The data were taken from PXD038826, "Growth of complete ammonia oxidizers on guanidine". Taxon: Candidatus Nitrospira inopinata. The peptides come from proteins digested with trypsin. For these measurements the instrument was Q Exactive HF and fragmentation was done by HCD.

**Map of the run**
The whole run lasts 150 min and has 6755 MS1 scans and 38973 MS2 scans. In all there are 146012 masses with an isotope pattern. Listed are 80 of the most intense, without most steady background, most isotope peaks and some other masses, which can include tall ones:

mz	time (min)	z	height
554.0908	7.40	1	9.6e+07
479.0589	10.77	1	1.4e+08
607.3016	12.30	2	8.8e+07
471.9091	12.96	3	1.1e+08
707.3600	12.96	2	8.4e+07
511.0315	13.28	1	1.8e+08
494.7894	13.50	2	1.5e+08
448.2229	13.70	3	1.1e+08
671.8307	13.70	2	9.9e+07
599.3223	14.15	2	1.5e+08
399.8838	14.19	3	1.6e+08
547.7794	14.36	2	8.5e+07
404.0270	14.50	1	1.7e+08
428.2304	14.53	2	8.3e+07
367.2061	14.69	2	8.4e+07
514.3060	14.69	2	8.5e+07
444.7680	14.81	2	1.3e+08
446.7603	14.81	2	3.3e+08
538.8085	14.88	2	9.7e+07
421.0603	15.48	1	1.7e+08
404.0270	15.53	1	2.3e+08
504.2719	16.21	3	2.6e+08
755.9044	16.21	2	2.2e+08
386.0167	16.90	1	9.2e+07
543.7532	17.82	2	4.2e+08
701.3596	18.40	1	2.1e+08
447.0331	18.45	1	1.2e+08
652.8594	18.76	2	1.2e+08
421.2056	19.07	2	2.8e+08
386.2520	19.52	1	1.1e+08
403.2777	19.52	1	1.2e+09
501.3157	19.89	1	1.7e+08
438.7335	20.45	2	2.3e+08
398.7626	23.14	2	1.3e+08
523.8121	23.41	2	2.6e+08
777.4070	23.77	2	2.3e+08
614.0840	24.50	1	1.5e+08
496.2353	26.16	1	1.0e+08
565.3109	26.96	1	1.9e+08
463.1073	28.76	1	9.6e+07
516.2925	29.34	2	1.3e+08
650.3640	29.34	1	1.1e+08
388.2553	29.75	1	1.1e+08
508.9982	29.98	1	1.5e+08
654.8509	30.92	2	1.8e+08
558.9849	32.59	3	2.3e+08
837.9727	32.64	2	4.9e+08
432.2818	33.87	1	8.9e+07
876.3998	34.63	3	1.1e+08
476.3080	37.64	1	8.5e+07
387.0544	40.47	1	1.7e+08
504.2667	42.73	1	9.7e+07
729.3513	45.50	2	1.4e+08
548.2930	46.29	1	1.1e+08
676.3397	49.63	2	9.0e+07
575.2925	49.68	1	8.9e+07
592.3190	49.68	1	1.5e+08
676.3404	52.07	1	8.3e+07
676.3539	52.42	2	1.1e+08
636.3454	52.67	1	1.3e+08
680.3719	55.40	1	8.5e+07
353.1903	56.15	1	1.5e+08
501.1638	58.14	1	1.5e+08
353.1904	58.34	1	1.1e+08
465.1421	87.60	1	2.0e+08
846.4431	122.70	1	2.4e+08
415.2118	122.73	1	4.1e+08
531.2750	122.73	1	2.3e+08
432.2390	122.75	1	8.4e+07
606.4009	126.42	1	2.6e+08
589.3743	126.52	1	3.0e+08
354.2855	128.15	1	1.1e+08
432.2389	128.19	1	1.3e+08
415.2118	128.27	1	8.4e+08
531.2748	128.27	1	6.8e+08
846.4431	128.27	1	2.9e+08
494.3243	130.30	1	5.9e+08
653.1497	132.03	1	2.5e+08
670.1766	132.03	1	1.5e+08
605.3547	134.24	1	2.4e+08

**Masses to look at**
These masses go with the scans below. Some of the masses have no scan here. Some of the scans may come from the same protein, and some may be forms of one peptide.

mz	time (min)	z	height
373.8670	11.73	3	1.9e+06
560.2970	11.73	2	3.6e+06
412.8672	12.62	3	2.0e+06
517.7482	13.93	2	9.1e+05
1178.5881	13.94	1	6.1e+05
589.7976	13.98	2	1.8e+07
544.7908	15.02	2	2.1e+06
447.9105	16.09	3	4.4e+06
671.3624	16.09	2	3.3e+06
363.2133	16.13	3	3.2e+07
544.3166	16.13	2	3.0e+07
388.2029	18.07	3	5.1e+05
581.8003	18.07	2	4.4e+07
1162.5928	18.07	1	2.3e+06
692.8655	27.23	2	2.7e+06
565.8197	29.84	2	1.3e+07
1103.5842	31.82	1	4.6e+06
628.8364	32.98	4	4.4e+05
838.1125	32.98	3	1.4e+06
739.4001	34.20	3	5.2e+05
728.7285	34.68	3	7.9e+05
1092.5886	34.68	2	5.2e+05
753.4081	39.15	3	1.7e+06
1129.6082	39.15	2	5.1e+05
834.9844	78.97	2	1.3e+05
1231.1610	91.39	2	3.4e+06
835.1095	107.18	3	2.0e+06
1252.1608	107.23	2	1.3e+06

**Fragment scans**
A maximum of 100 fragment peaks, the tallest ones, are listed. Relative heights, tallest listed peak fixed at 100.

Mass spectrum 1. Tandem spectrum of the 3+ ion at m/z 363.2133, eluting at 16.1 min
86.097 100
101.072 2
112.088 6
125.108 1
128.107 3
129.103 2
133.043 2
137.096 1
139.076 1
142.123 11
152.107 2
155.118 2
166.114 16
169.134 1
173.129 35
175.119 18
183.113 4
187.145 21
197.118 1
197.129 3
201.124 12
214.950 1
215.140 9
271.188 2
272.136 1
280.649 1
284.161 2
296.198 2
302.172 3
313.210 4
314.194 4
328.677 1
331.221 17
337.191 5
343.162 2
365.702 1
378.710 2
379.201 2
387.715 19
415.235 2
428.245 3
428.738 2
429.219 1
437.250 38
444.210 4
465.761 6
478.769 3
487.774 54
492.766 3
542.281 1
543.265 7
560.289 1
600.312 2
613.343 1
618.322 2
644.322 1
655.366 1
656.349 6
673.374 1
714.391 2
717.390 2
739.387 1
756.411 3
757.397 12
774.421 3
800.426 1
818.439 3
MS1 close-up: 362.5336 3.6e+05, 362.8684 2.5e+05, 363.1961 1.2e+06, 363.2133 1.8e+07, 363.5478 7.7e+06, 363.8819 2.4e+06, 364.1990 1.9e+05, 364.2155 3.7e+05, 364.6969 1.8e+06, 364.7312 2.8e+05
What it could be: {"ITVTLNDRR": 0.99}
Ions assigned: 86.097 is immonium L/I, 112.088 is immonium R-NH3, 166.114 is y2++, 173.129 is internal TV-CO, 175.119 is y1, 183.113 is internal TV-H2O, 187.145 is a2, 197.129 is b2-H2O, 201.124 is internal TV, 215.140 is b2, 272.136 is y4-NH3++, 280.649 is y4++, 284.161 is internal TVT-H2O, 296.198 is b3-H2O, 302.172 is internal TVT, 313.210 is y2-H2O, 314.194 is y2-NH3, 328.677 is y5-NH3++, 331.221 is y2, 337.191 is y5++, 343.162 is internal LND, 378.710 is y6-H2O++, 379.201 is y6-NH3++, 387.715 is y6++, 428.738 is y7-NH3++, 429.219 is y3-NH3, 437.250 is y7++, 444.210 is internal TLND, 478.769 is y8-H2O++, 487.774 is y8++, 542.281 is y4-H2O, 543.265 is y4-NH3, 560.289 is y4, 655.366 is y5-H2O, 656.349 is y5-NH3, 673.374 is y5, 756.411 is y6-H2O, 774.421 is y6

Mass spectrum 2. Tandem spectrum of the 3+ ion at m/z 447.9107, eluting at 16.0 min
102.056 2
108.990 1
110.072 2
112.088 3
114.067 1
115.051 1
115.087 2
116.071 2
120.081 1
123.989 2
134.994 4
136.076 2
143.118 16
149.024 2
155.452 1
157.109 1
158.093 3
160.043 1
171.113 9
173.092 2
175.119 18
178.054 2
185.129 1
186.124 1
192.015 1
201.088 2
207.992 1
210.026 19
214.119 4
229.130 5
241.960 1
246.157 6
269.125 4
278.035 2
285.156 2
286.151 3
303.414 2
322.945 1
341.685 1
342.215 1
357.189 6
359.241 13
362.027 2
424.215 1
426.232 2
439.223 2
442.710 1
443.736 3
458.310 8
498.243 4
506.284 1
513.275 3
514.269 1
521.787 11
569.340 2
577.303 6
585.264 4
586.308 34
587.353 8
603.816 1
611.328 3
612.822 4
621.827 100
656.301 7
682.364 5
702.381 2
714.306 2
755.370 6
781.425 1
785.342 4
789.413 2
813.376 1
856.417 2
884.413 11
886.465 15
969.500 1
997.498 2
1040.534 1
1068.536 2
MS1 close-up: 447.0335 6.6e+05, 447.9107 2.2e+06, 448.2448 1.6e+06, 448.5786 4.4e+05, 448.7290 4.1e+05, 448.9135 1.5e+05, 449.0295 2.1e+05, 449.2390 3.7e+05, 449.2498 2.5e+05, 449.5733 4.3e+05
What it could be: {"VAERPSDEVLAR": 0.99}
Ions assigned: 102.056 is immonium E, 112.088 is immonium R-NH3, 143.118 is a2, 157.109 is y1-H2O, 158.093 is y1-NH3, 171.113 is b2, 173.092 is internal AE-CO, 175.119 is y1, 185.129 is internal LA, 201.088 is internal AE, 229.130 is y2-NH3, 246.157 is y2, 286.151 is internal ER, 342.215 is y3-NH3, 357.189 is internal AER, 359.241 is y3, 442.710 is b8++, 443.736 is y8++, 458.310 is y4, 513.275 is y9-NH3++, 521.787 is y9++, 569.340 is y5-H2O, 577.303 is y10-H2O++, 586.308 is y10++, 587.353 is y5, 612.822 is y11-H2O++, 621.827 is y11++, 702.381 is y6, 755.370 is b7, 789.413 is y7, 856.417 is a8, 884.413 is b8, 886.465 is y8

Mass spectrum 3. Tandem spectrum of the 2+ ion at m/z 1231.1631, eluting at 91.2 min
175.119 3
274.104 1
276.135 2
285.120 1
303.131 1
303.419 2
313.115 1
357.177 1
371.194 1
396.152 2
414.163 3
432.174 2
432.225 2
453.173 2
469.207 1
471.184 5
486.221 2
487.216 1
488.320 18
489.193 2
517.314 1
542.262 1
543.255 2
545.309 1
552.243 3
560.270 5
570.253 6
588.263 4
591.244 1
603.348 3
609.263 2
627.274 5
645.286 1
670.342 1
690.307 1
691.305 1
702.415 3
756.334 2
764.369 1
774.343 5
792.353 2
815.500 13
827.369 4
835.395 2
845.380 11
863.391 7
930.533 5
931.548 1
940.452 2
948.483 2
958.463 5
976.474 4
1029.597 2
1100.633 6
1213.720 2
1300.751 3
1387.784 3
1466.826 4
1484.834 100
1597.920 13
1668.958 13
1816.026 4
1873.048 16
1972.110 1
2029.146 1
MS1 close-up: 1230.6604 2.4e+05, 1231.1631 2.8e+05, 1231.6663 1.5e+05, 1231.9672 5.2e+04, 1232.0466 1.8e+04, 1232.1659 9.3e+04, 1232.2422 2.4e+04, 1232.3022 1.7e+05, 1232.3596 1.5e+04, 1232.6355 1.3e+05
What it could be: {"TGGSEGVGFAIPSSIAVDIVDSLLR selected as M+1": 0.99}
Ions assigned: 175.119 is y1, 274.104 is internal GSE, 276.135 is internal GFA, 285.120 is b4-H2O, 303.131 is b4, 414.163 is b5-H2O, 432.174 is b5, 471.184 is b6-H2O, 488.320 is y4, 489.193 is b6, 560.270 is a7, 570.253 is b7-H2O, 588.263 is b7, 603.348 is y5, 627.274 is b8-H2O, 645.286 is b8, 702.415 is y6, 774.343 is b9-H2O, 792.353 is b9, 815.500 is y7, 835.395 is a10, 845.380 is b10-H2O, 863.391 is b10, 930.533 is y8, 948.483 is a11, 958.463 is b11-H2O, 976.474 is b11, 1029.597 is y9, 1100.633 is y10, 1213.720 is y11, 1300.751 is y12, 1387.784 is y13, 1466.826 is y14-H2O, 1484.834 is y14, 1597.920 is y15, 1668.958 is y16, 1816.026 is y17, 1873.048 is y18, 1972.110 is y19, 2029.146 is y20

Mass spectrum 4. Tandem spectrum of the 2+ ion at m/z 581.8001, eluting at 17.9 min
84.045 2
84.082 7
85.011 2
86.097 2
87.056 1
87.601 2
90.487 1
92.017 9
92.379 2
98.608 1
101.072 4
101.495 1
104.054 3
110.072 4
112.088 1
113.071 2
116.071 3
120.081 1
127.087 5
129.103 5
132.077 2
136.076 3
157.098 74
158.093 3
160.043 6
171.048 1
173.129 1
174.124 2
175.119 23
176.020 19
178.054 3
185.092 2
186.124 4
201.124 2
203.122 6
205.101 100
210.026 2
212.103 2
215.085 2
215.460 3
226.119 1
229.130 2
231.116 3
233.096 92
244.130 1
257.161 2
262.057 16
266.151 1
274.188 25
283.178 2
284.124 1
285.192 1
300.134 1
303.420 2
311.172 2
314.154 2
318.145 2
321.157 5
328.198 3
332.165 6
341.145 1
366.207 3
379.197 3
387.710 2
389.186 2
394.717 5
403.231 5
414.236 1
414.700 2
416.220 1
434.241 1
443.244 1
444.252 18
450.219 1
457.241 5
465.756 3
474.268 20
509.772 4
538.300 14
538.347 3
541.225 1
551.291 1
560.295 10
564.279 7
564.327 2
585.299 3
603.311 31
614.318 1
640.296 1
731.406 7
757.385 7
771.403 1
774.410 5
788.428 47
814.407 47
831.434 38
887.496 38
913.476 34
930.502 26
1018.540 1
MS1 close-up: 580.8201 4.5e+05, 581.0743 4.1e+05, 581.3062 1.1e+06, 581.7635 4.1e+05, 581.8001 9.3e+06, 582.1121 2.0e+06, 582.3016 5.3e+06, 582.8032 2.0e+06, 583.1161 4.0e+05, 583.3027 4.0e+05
What it could be: {"TMVGK(carb)EAEVR": 0.90}
Ions assigned: 84.045 is immonium E-H2O, 104.054 is immonium M, 112.088 is immonium R-NH3, 129.103 is internal VG-CO, 157.098 is internal VG, 158.093 is y1-NH3, 175.119 is y1, 203.122 is internal MV-CO, 205.101 is a2, 215.085 is b2-H2O, 229.130 is internal GK(carb), 231.116 is internal MV, 233.096 is b2, 257.161 is y2-NH3, 274.188 is y2, 314.154 is b3-H2O, 328.198 is internal VGK(carb), 332.165 is b3, 379.197 is y6-NH3++, 387.710 is y6++, 389.186 is b4, 403.231 is y3, 416.220 is y7++, 457.241 is y4-NH3, 465.756 is y8++, 474.268 is y4, 585.299 is y5-H2O, 603.311 is y5, 757.385 is y6-NH3, 774.410 is y6, 814.407 is y7-NH3, 831.434 is y7, 913.476 is y8-NH3, 930.502 is y8

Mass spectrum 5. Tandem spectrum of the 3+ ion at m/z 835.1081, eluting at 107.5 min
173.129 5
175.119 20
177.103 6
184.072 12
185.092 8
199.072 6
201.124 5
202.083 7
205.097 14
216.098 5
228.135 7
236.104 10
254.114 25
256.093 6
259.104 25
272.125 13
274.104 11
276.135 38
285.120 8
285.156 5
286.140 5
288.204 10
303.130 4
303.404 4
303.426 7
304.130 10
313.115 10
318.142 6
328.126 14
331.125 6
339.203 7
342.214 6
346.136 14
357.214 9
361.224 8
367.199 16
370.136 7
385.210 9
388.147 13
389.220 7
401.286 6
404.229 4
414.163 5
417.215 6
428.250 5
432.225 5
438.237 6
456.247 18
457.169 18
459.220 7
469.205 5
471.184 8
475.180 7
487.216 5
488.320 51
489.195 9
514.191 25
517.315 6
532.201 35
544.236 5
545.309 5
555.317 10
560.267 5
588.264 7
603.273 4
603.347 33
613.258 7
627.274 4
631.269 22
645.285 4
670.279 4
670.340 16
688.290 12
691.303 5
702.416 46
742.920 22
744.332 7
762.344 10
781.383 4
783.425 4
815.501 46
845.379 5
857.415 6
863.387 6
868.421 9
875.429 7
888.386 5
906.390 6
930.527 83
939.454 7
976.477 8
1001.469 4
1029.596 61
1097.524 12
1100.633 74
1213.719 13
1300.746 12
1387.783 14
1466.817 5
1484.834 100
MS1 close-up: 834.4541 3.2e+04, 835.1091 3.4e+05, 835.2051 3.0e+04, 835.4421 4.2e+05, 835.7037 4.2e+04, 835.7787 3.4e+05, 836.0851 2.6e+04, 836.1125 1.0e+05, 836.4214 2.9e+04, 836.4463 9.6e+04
What it could be: {"(carb)-TGGSEGVGFAIPSSIAVDIVDSLLR": 0.90}
Ions assigned: 173.129 is internal SI-CO, 175.119 is y1, 177.103 is internal GF-CO, 184.072 is b2-H2O, 185.092 is internal PS, 201.124 is internal SI, 202.083 is b2, 205.097 is internal GF, 254.114 is internal PSS-H2O, 256.093 is internal GSE-H2O, 259.104 is b3, 272.125 is internal PSS, 274.104 is internal GSE, 276.135 is internal GFA, 286.140 is internal EGV, 288.204 is y2, 318.142 is a4, 328.126 is b4-H2O, 331.125 is internal GGSE, 346.136 is b4, 385.210 is internal IPSS, 389.220 is internal GFAI, 401.286 is y3, 456.247 is internal PSSIA, 457.169 is b5-H2O, 475.180 is b5, 488.320 is y4, 514.191 is b6-H2O, 532.201 is b6, 555.317 is internal PSSIAV, 603.273 is a7, 603.347 is y5, 613.258 is b7-H2O, 631.269 is b7, 670.279 is b8-H2O, 688.290 is b8, 702.416 is y6, 742.920 is y14++, 815.501 is y7, 888.386 is b10-H2O, 906.390 is b10, 930.527 is y8, 1001.469 is b11-H2O, 1029.596 is y9, 1100.633 is y10, 1213.719 is y11, 1300.746 is y12, 1387.783 is y13, 1466.817 is y14-H2O, 1484.834 is y14

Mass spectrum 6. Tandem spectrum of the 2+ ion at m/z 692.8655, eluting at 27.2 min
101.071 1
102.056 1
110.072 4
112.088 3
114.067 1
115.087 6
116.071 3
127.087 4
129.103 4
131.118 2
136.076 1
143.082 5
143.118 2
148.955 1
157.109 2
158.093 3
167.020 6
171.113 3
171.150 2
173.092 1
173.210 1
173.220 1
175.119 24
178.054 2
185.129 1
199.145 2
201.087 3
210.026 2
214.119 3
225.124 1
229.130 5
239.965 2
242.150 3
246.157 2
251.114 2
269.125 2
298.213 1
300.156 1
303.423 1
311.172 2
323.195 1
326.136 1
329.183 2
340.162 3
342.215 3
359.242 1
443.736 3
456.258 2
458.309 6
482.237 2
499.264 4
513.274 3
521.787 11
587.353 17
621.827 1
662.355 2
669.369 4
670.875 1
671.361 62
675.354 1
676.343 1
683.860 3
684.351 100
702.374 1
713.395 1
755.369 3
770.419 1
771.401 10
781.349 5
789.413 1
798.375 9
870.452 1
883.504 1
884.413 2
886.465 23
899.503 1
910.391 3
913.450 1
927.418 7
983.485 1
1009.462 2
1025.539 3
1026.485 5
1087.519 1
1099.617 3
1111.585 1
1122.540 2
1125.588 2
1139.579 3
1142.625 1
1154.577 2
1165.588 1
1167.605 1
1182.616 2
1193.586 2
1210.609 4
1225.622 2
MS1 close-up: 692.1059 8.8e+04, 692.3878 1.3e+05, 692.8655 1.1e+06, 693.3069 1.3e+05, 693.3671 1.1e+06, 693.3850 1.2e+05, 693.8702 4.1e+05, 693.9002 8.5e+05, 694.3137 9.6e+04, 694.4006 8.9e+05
Against scan 2, this peptide measures about 43.01 Da heavier. Recurring here: that scan's y4, y5, y6, y7, y8, y8++, y9++ and y11++. Moved by the same mass: scan 2's b2 to 214.119, b7 to 798.375, b8 to 927.418.
What it could be: {"(carb)-VAERPSDEVLAR": 0.85, "another sequence or form": 0.15}
Ions assigned: 102.056 is immonium E, 112.088 is immonium R-NH3, 115.087 is a1, 143.082 is b1, 157.109 is y1-H2O, 158.093 is y1-NH3, 173.092 is internal AE-CO, 175.119 is y1, 185.129 is internal LA, 201.087 is internal AE, 214.119 is b2, 229.130 is y2-NH3, 246.157 is y2, 342.215 is y3-NH3, 359.242 is y3, 443.736 is y8++, 458.309 is y4, 482.237 is b4-NH3, 499.264 is b4, 513.274 is y9-NH3++, 521.787 is y9++, 587.353 is y5, 621.827 is y11++, 683.860 is precursor-H2O++, 684.351 is precursor-NH3++, 702.374 is y6, 771.401 is y7-H2O, 781.349 is b7-NH3, 789.413 is y7, 798.375 is b7, 886.465 is y8, 910.391 is b8-NH3, 927.418 is b8, 1009.462 is b9-NH3, 1025.539 is y9-NH3, 1026.485 is b9, 1122.540 is b10-NH3, 1139.579 is b10, 1154.577 is y10-NH3, 1182.616 is a11, 1193.586 is b11-NH3, 1210.609 is b11, 1225.622 is y11-NH3

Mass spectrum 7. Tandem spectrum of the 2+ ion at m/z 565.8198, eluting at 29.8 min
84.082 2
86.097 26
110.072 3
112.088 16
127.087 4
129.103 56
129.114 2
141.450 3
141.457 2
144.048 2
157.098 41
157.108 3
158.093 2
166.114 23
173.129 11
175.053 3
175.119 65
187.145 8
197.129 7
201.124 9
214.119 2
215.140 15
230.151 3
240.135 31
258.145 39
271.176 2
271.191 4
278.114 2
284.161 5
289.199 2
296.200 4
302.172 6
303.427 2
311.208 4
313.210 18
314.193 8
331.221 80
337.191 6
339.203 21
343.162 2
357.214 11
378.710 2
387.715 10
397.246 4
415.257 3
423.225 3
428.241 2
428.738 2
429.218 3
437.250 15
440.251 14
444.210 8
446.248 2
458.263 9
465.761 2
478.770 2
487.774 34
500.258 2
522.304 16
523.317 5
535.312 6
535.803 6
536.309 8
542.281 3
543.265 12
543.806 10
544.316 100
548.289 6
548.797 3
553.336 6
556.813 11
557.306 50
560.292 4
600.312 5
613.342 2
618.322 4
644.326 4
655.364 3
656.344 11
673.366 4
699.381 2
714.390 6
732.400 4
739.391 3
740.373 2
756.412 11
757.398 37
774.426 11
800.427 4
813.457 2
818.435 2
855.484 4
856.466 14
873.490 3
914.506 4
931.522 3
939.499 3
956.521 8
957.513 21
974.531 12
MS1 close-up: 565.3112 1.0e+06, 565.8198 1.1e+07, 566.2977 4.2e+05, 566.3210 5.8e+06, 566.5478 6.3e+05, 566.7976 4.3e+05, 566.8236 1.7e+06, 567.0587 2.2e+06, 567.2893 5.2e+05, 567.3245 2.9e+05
Against scan 1, this peptide measures about 43.01 Da heavier. Recurring here: scan 1's y1, y2, y4, y5++, y6, y6++, y7++ and y8++. Moved by the same mass: scan 1's b2 to 258.145.
What it could be: {"(carb)-ITVTLNDRR": 0.90}
Ions assigned: 86.097 is immonium L/I, 112.088 is immonium R-NH3, 129.103 is a1, 129.114 is immonium R, 157.098 is b1, 157.108 is y1-H2O, 158.093 is y1-NH3, 173.129 is internal TV-CO, 175.119 is y1, 187.145 is internal TL-CO, 197.129 is internal TL-H2O, 201.124 is internal TV, 215.140 is internal TL, 230.151 is a2, 240.135 is b2-H2O, 258.145 is b2, 284.161 is internal TVT-H2O, 302.172 is internal TVT, 313.210 is y2-H2O, 314.193 is y2-NH3, 331.221 is y2, 337.191 is y5++, 339.203 is b3-H2O, 343.162 is internal LND, 357.214 is b3, 378.710 is y6-H2O++, 387.715 is y6++, 415.257 is internal TVTL, 428.241 is y3-H2O, 428.738 is y7-NH3++, 429.218 is y3-NH3, 437.250 is y7++, 440.251 is b4-H2O, 444.210 is internal TLND, 446.248 is y3, 458.263 is b4, 487.774 is y8++, 542.281 is y4-H2O, 543.265 is y4-NH3, 553.336 is b5-H2O, 556.813 is precursor-H2O++, 557.306 is precursor-NH3++, 560.292 is y4, 655.364 is y5-H2O, 656.344 is y5-NH3, 756.412 is y6-H2O, 757.398 is y6-NH3, 774.426 is y6, 855.484 is y7-H2O, 856.466 is y7-NH3, 873.490 is y7, 939.499 is b8-NH3, 956.521 is b8, 957.513 is y8-NH3

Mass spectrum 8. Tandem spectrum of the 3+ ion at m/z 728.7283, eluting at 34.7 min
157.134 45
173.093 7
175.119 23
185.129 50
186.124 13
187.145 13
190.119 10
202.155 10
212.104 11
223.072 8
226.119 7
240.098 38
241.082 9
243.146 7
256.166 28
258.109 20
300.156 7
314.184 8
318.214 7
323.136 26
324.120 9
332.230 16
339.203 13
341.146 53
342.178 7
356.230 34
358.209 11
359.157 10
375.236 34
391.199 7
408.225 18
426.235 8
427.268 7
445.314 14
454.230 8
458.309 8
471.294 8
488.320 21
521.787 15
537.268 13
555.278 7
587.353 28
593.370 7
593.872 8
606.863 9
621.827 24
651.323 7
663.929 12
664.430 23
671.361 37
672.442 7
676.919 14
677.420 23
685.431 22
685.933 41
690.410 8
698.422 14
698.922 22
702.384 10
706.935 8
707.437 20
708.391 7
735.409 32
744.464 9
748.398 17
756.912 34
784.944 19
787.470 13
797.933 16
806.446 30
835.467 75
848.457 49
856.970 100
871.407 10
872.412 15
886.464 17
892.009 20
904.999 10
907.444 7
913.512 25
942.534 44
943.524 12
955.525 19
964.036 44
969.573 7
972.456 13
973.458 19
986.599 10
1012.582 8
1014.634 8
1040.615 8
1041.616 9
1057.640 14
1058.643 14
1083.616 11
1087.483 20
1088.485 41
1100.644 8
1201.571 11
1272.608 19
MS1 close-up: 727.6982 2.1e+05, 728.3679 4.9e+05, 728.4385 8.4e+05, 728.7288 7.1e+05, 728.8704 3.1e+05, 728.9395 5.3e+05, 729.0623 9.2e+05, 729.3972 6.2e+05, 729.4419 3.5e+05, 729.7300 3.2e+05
Relative to scan 6, the neutral mass is about 799.45 Da heavier. Shared peaks include scan 6's y1, y4, y5, y6, y8, y9++ and y11++. Moved by the same mass: scan 6's b1 to 942.534 (b8 here).
What it could be: {"EQTITVK(carb)VAERPSDEVLAR": 0.90}
Ions assigned: 175.119 is y1, 240.098 is b2-H2O, 241.082 is b2-NH3, 258.109 is b2, 300.156 is internal VAE, 341.146 is b3-H2O, 359.157 is b3, 454.230 is b4-H2O, 458.309 is y4, 471.294 is internal TVK(carb)V, 521.787 is y9++, 555.278 is b5-H2O, 587.353 is y5, 621.827 is y11++, 671.361 is y12++, 702.384 is y6, 748.398 is y13-NH3++, 756.912 is y13++, 797.933 is y14-NH3++, 806.446 is y14++, 848.457 is y15-NH3++, 856.970 is y15++, 886.464 is y8, 904.999 is y16-NH3++, 913.512 is y16++, 942.534 is b8, 955.525 is y17-NH3++, 964.036 is y17++

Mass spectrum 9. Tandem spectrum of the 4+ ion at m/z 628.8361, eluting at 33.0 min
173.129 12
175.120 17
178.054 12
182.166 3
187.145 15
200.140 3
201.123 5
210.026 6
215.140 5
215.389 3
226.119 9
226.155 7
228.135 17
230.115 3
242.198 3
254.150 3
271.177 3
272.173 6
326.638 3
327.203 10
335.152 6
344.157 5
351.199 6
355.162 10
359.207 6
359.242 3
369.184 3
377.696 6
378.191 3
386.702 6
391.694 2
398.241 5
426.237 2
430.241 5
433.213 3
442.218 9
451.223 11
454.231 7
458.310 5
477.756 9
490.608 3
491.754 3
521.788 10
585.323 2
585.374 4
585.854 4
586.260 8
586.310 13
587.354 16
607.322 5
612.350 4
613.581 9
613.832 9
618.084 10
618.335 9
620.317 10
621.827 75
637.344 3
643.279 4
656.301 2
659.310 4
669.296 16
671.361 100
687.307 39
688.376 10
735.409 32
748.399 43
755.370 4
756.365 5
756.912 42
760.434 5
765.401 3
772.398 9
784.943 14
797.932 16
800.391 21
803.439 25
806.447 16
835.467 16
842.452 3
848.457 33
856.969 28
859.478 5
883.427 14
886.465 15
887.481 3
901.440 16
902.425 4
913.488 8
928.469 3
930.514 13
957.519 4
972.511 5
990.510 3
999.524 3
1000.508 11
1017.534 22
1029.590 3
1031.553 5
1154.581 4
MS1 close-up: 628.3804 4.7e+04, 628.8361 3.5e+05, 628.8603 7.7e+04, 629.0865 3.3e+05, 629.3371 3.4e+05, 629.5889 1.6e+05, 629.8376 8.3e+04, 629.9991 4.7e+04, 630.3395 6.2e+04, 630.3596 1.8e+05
Relative to scan 8, the neutral mass is about 328.15 Da heavier. Recurring here: that scan's y4, y5, y8, y9++, y11++, y13++, y14++ and y15++. Moved by the same mass: that scan's b2 to 586.260 (b5 here), b3 to 687.307 (b6 here).
What it could be: {"DGREQTITVK(carb)VAERPSDEVLAR": 0.90}
Ions assigned: 173.129 is internal TV-CO, 175.120 is y1, 187.145 is internal TI-CO, 201.123 is internal TV, 215.140 is internal TI, 230.115 is internal QT, 271.177 is internal VK(carb), 335.152 is b6-H2O++, 344.157 is b6++, 359.242 is y3, 391.694 is b7-H2O++, 442.218 is b8-H2O++, 451.223 is b8++, 458.310 is y4, 491.754 is b9-H2O++, 521.788 is y9++, 586.260 is b5, 586.310 is b10++, 587.354 is y5, 621.827 is y11++, 659.310 is a6, 669.296 is b6-H2O, 671.361 is b12++, 687.307 is b6, 748.399 is y13-NH3++, 756.912 is y13++, 772.398 is a7, 797.932 is y14-NH3++, 800.391 is b7, 806.447 is y14++, 848.457 is y15-NH3++, 856.969 is y15++, 883.427 is b8-H2O, 886.465 is y8, 901.440 is b8, 972.511 is a9, 1000.508 is b9, 1154.581 is b10-NH3

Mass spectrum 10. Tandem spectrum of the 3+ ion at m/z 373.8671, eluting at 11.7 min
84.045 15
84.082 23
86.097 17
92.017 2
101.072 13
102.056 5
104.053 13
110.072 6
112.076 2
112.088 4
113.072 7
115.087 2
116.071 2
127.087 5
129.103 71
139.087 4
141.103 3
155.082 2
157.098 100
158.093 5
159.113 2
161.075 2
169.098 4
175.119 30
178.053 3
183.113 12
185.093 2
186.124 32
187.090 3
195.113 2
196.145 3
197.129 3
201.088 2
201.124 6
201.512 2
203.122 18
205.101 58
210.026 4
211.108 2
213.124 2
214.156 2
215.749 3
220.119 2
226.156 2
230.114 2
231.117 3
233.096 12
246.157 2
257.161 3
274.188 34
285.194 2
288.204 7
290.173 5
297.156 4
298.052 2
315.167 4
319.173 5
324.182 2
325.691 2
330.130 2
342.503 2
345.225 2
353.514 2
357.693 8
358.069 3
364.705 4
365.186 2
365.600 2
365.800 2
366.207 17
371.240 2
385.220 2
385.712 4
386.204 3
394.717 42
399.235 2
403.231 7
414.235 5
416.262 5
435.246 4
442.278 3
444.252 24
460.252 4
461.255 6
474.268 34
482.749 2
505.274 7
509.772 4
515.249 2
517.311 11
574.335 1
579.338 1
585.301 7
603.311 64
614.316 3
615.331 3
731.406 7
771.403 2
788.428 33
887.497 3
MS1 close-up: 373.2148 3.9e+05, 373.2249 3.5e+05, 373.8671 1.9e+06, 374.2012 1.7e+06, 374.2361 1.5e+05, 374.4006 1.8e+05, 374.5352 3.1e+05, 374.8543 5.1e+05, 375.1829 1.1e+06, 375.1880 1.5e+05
Relative to scan 4, the neutral mass is about 43.01 Da lighter. Recurring here: scan 4's b2, y1, y2, y3, y4 and y5. Moved by the same mass, divided by the ion's charge: scan 4's y6 to 731.406, y6++ to 366.207, y7 to 788.428, y7++ to 394.717, y8 to 887.497.
What it could be: {"TMVGKEAEVR": 0.99}
Ions assigned: 84.045 is immonium E-H2O, 84.082 is immonium K-NH3, 102.056 is immonium E, 104.053 is immonium M, 112.088 is immonium R-NH3, 129.103 is internal VG-CO, 157.098 is internal VG, 158.093 is y1-NH3, 175.119 is y1, 186.124 is internal GK, 201.088 is internal EA, 203.122 is internal MV-CO, 205.101 is a2, 231.117 is internal MV, 233.096 is b2, 257.161 is y2-NH3, 274.188 is y2, 285.194 is internal VGK, 297.156 is internal GKE-H2O, 315.167 is internal GKE, 330.130 is internal EAE, 357.693 is y6-NH3++, 366.207 is y6++, 385.220 is y3-H2O, 385.712 is y7-H2O++, 386.204 is y3-NH3, 394.717 is y7++, 403.231 is y3, 414.235 is internal VGKE, 435.246 is y8-H2O++, 444.252 is y8++, 474.268 is y4, 509.772 is y9++, 585.301 is y5-H2O, 603.311 is y5, 731.406 is y6, 771.403 is y7-NH3, 788.428 is y7, 887.497 is y8

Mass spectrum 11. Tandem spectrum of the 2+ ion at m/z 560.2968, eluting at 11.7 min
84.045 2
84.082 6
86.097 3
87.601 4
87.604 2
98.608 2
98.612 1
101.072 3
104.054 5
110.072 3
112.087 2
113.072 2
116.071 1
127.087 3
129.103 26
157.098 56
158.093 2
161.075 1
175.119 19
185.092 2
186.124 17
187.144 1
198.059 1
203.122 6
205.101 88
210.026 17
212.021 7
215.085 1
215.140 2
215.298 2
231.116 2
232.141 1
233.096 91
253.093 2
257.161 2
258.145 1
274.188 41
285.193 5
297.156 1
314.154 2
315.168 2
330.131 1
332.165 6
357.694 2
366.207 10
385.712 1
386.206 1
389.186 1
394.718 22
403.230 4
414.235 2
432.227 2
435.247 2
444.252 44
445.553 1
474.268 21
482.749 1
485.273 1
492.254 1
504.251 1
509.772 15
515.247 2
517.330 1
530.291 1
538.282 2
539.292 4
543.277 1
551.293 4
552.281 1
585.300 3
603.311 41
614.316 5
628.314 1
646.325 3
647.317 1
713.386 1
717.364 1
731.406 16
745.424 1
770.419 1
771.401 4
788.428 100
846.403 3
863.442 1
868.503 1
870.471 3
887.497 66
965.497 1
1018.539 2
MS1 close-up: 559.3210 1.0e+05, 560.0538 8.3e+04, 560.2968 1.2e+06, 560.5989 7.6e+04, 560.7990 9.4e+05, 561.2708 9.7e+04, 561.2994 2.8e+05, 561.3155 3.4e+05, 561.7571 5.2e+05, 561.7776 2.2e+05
The same neutral mass as scan 10, in a different charge state and at about the same time. The peaks in common include that scan's y5, y6, y6++, y7, y7++, y8, y8++ and y9++.
What it could be: {"TMVGKEAEVR": 0.99}
Ions assigned: 84.045 is immonium E-H2O, 84.082 is immonium K-NH3, 104.054 is immonium M, 112.087 is immonium R-NH3, 129.103 is internal VG-CO, 157.098 is internal VG, 158.093 is y1-NH3, 175.119 is y1, 186.124 is internal GK, 203.122 is internal MV-CO, 205.101 is a2, 215.085 is b2-H2O, 231.116 is internal MV, 233.096 is b2, 257.161 is y2-NH3, 258.145 is internal KE, 274.188 is y2, 285.193 is internal VGK, 297.156 is internal GKE-H2O, 314.154 is b3-H2O, 315.168 is internal GKE, 330.131 is internal EAE, 332.165 is b3, 357.694 is y6-NH3++, 366.207 is y6++, 385.712 is y7-H2O++, 386.206 is y3-NH3, 389.186 is b4, 394.718 is y7++, 403.230 is y3, 414.235 is internal VGKE, 435.247 is y8-H2O++, 444.252 is y8++, 474.268 is y4, 509.772 is y9++, 551.293 is precursor-H2O++, 585.300 is y5-H2O, 603.311 is y5, 628.314 is b6-H2O, 646.325 is b6, 717.364 is b7, 731.406 is y6, 770.419 is y7-H2O, 771.401 is y7-NH3, 788.428 is y7, 846.403 is b8, 870.471 is y8-NH3, 887.497 is y8, 1018.539 is y9

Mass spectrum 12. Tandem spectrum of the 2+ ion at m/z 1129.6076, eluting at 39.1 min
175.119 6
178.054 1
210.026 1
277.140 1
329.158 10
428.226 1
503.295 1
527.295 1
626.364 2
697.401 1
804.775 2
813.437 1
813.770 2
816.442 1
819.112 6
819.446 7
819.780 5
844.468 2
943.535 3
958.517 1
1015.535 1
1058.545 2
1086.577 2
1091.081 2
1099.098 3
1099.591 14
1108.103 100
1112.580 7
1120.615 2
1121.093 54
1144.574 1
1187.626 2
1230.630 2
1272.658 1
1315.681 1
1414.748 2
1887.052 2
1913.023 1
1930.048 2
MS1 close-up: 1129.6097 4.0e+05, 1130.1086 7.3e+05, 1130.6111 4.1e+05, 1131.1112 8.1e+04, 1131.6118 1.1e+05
What it could be: {"RGDVVVAFNGK(carb)EVQNVSQLR": 0.80, "another sequence or form": 0.20}
Ions assigned: 175.119 is y1, 329.158 is b3, 428.226 is b4, 503.295 is y4, 527.295 is b5, 626.364 is b6, 697.401 is b7, 844.468 is b8, 943.535 is y8, 958.517 is b9, 1015.535 is b10, 1121.093 is precursor-NH3++, 1315.681 is b12, 1414.748 is b13, 1913.023 is y17-NH3, 1930.048 is y17

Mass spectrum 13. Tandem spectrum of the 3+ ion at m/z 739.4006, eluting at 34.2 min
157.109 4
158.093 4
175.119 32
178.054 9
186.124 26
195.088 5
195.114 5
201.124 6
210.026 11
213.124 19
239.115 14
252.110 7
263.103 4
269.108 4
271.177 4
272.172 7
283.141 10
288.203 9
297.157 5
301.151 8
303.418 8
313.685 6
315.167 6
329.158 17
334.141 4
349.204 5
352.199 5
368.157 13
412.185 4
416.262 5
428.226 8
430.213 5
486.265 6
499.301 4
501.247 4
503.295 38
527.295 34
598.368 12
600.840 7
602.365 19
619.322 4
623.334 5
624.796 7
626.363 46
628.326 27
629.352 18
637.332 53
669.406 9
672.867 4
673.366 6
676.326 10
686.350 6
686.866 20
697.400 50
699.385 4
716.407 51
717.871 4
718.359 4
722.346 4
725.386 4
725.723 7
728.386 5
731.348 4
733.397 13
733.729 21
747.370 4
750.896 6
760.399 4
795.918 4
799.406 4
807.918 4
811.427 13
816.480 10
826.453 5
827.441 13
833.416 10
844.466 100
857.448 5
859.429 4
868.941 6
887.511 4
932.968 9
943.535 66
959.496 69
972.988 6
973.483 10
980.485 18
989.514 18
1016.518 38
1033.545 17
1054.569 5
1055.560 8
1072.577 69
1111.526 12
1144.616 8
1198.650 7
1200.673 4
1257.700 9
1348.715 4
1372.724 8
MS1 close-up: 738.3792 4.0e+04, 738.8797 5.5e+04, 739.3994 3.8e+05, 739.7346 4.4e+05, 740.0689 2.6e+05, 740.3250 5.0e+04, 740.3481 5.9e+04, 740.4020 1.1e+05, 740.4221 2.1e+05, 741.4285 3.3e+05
What it could be: {"RGDVVVAFN(deam)GKEVQNVSQLR": 0.99}
Ions assigned: 157.109 is y1-H2O, 158.093 is y1-NH3, 175.119 is y1, 186.124 is internal GK, 263.103 is internal FN(deam), 271.177 is y2-NH3, 288.203 is y2, 297.157 is internal GKE-H2O, 301.151 is internal N(deam)GK, 313.685 is b6++, 315.167 is internal GKE, 329.158 is b3, 334.141 is internal AFN(deam), 349.204 is b7++, 416.262 is y3, 428.226 is b4, 486.265 is y4-NH3, 499.301 is a5, 503.295 is y4, 527.295 is b5, 598.368 is a6, 600.840 is y10++, 602.365 is y5, 626.363 is b6, 628.326 is b12-H2O++, 629.352 is y11++, 637.332 is b12++, 669.406 is a7, 686.866 is b13++, 697.400 is b7, 699.385 is y6-NH3, 716.407 is y6, 733.397 is precursor-H2O+++, 733.729 is precursor-NH3+++, 750.896 is b14++, 760.399 is y13++, 795.918 is y14++, 799.406 is b15-NH3++, 807.918 is b15++, 816.480 is a8, 826.453 is b8-H2O, 827.441 is b8-NH3, 844.466 is b8, 857.448 is b16++, 943.535 is y8, 959.496 is b9, 1016.518 is b10, 1054.569 is y9-H2O, 1055.560 is y9-NH3, 1072.577 is y9, 1144.616 is b11, 1200.673 is y10, 1257.700 is y11, 1372.724 is b13

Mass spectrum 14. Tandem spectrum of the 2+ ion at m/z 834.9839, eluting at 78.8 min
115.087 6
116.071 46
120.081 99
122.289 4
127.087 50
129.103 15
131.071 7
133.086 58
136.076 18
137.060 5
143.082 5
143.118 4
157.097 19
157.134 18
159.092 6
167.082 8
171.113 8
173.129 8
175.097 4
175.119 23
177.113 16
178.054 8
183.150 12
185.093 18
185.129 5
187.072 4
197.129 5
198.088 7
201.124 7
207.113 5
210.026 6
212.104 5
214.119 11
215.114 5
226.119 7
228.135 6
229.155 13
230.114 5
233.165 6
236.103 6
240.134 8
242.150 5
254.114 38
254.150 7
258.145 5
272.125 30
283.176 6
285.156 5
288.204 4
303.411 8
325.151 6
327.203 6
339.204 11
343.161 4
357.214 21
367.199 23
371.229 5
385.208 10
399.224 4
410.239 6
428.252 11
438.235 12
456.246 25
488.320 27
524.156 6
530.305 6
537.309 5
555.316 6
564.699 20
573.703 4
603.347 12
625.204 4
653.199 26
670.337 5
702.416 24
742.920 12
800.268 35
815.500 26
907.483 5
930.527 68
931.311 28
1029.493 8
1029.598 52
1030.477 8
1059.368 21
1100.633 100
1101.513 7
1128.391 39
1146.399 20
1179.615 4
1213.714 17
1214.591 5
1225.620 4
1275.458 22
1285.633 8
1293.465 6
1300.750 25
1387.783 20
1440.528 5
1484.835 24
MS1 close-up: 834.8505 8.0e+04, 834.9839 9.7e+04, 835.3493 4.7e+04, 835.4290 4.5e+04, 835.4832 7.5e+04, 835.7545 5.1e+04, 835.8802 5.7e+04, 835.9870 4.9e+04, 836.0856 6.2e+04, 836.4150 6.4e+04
Compared with scan 5, the neutral mass is about 834.35 Da lighter. Shared peaks include that scan's y8, y9, y10, y11, y12, y13, y14 and y14++.
What it could be: {"AIPSSIAVDIVDSLLR": 0.99}
Ions assigned: 157.134 is a2, 175.119 is y1, 185.129 is b2, 254.114 is internal PSS-H2O, 272.125 is internal PSS, 288.204 is y2, 371.229 is internal SIAV, 385.208 is internal IPSS, 399.224 is internal IAVD, 428.252 is a5, 438.235 is b5-H2O, 456.246 is b5, 488.320 is y4, 555.316 is internal PSSIAV, 603.347 is y5, 702.416 is y6, 742.920 is y14++, 815.500 is y7, 930.527 is y8, 1029.598 is y9, 1100.633 is y10, 1213.714 is y11, 1300.750 is y12, 1387.783 is y13, 1484.835 is y14

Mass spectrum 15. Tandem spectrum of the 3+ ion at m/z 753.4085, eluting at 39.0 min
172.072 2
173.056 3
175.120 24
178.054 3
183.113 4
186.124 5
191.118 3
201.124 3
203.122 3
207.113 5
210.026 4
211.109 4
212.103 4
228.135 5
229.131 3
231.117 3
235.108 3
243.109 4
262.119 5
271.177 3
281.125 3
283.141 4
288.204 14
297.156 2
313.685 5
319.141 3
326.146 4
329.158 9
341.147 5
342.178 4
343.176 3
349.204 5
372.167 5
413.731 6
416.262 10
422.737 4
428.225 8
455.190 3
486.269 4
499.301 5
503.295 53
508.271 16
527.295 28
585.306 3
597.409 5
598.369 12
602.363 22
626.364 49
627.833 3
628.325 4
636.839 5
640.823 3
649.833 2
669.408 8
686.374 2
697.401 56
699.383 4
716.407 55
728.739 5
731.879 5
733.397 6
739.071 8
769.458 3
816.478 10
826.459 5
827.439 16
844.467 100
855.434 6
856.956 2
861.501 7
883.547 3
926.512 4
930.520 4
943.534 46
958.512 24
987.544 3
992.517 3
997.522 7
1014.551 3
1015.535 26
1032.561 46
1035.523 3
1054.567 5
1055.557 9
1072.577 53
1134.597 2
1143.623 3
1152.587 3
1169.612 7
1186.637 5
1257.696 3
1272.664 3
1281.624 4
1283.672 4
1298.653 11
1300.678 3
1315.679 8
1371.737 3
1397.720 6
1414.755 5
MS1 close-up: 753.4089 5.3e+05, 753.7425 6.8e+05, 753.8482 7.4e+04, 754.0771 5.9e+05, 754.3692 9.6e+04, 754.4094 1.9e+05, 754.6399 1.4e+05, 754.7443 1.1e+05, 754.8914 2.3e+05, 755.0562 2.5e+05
Compared with scan 13, this peptide measures about 42.02 Da heavier. Recurring here: scan 13's y1, y2, y3, y4, y5, y6, y8 and y9. Shifted by that mass: that scan's b11 to 1186.637, b13 to 1414.755.
What it could be: {"RGDVVVAFNGK(carb)EVQNVSQLR": 0.90}
Ions assigned: 172.072 is internal NG, 173.056 is internal GD, 175.120 is y1, 228.135 is internal VQ, 229.131 is internal GK(carb), 243.109 is internal QN, 262.119 is internal FN, 271.177 is y2-NH3, 288.204 is y2, 313.685 is b6++, 319.141 is internal FNG, 329.158 is b3, 342.178 is internal VQN, 343.176 is internal NGK(carb), 349.204 is b7++, 413.731 is b8-H2O++, 416.262 is y3, 422.737 is b8++, 428.225 is b4, 486.269 is y4-NH3, 499.301 is a5, 503.295 is y4, 508.271 is b10++, 527.295 is b5, 585.306 is b11-NH3++, 598.369 is a6, 602.363 is y5, 626.364 is b6, 649.833 is b12-NH3++, 669.408 is a7, 697.401 is b7, 699.383 is y6-NH3, 716.407 is y6, 816.478 is a8, 826.459 is b8-H2O, 827.439 is b8-NH3, 844.467 is b8, 926.512 is y8-NH3, 930.520 is a9, 943.534 is y8, 958.512 is b9, 987.544 is a10, 997.522 is b10-H2O, 1015.535 is b10, 1054.567 is y9-H2O, 1055.557 is y9-NH3, 1072.577 is y9, 1169.612 is b11-NH3, 1186.637 is b11, 1283.672 is y11-NH3, 1298.653 is b12-NH3, 1315.679 is b12, 1397.720 is b13-NH3, 1414.755 is b13

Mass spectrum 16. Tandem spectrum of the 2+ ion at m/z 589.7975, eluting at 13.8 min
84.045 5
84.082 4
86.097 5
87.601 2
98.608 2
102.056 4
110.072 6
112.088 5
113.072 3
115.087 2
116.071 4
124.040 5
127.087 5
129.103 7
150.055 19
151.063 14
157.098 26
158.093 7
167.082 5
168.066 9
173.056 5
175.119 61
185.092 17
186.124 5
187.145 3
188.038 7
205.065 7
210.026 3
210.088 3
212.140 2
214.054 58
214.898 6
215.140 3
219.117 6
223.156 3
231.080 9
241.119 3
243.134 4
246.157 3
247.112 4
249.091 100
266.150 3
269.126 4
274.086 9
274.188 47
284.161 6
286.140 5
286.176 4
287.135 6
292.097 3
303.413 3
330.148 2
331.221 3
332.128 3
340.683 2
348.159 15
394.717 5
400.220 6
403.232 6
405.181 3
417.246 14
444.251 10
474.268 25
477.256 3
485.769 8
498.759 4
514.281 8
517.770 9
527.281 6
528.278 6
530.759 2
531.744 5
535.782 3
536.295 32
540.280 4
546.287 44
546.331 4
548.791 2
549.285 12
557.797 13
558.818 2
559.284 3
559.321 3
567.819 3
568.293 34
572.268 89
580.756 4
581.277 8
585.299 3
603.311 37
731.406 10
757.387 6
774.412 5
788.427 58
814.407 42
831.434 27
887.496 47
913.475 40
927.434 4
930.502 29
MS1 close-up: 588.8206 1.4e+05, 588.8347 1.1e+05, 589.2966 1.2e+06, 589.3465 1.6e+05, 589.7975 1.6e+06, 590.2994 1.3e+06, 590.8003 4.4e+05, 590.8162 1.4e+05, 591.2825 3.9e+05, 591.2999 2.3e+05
Compared with scan 4, this peptide measures about 15.99 Da heavier. Recurring here: scan 4's y1, y2, y3, y4, y5, y6, y7 and y8. Shifted by that mass: scan 4's b2 to 249.091, b3 to 348.159, b4 to 405.181.
What it could be: {"TM(ox)VGK(carb)EAEVR": 0.90}
Ions assigned: 84.045 is immonium E-H2O, 102.056 is immonium E, 112.088 is immonium R-NH3, 158.093 is y1-NH3, 175.119 is y1, 185.092 is b2-CH4SO, 231.080 is b2-H2O, 249.091 is b2, 274.188 is y2, 284.161 is b3-CH4SO, 330.148 is b3-H2O, 348.159 is b3, 403.232 is y3, 405.181 is b4, 474.268 is y4, 530.759 is y9-NH3++, 557.797 is precursor-CH4SO++, 585.299 is y5-H2O, 603.311 is y5, 757.387 is y6-NH3, 774.412 is y6, 814.407 is y7-NH3, 831.434 is y7, 913.475 is y8-NH3, 930.502 is y8

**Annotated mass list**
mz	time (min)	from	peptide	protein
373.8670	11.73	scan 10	TMVGKEAEVR	degP
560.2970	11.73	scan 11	TMVGKEAEVR	degP
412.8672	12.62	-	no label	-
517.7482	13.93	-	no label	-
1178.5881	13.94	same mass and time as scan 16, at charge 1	TM(ox)VGK(carb)EAEVR	degP
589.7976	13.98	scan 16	TM(ox)VGK(carb)EAEVR	degP
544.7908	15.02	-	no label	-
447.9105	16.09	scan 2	VAERPSDEVLAR	degP
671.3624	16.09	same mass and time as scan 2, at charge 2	VAERPSDEVLAR	degP
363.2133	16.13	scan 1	ITVTLNDRR	degP
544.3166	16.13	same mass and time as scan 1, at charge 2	ITVTLNDRR	degP
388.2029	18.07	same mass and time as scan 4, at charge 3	TMVGK(carb)EAEVR	degP
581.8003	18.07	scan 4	TMVGK(carb)EAEVR	degP
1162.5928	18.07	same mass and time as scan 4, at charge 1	TMVGK(carb)EAEVR	degP
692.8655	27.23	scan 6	(carb)-VAERPSDEVLAR	degP
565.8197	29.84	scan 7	(carb)-ITVTLNDRR	degP
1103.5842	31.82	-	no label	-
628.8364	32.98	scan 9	DGREQTITVK(carb)VAERPSDEVLAR	degP
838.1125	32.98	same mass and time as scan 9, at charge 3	DGREQTITVK(carb)VAERPSDEVLAR	degP
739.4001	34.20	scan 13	RGDVVVAFN(deam)GKEVQNVSQLR	degP
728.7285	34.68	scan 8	EQTITVK(carb)VAERPSDEVLAR	degP
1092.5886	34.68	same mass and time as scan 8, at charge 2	EQTITVK(carb)VAERPSDEVLAR	degP
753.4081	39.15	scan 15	RGDVVVAFNGK(carb)EVQNVSQLR	degP
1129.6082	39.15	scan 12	RGDVVVAFNGK(carb)EVQNVSQLR (uncertain)	degP, if the peptide is right
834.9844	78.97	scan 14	AIPSSIAVDIVDSLLR	degP
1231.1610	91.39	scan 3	TGGSEGVGFAIPSSIAVDIVDSLLR selected as M+1	degP
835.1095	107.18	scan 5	(carb)-TGGSEGVGFAIPSSIAVDIVDSLLR	degP
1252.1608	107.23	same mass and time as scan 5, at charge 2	(carb)-TGGSEGVGFAIPSSIAVDIVDSLLR	degP

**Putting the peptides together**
- Scans 1, 2, 3, 4, 5, 6, 7, 8, 9, 10, 11, 13, 14, 15 and 16: 8 peptides of Protease Do (degP, A0A0S4KWP4, Candidatus Nitrospira). These scans cover residues 142-150, 260-284, 335-354, 360-369 and 373-394 of its 506 residues. Scan 12 may belong here too.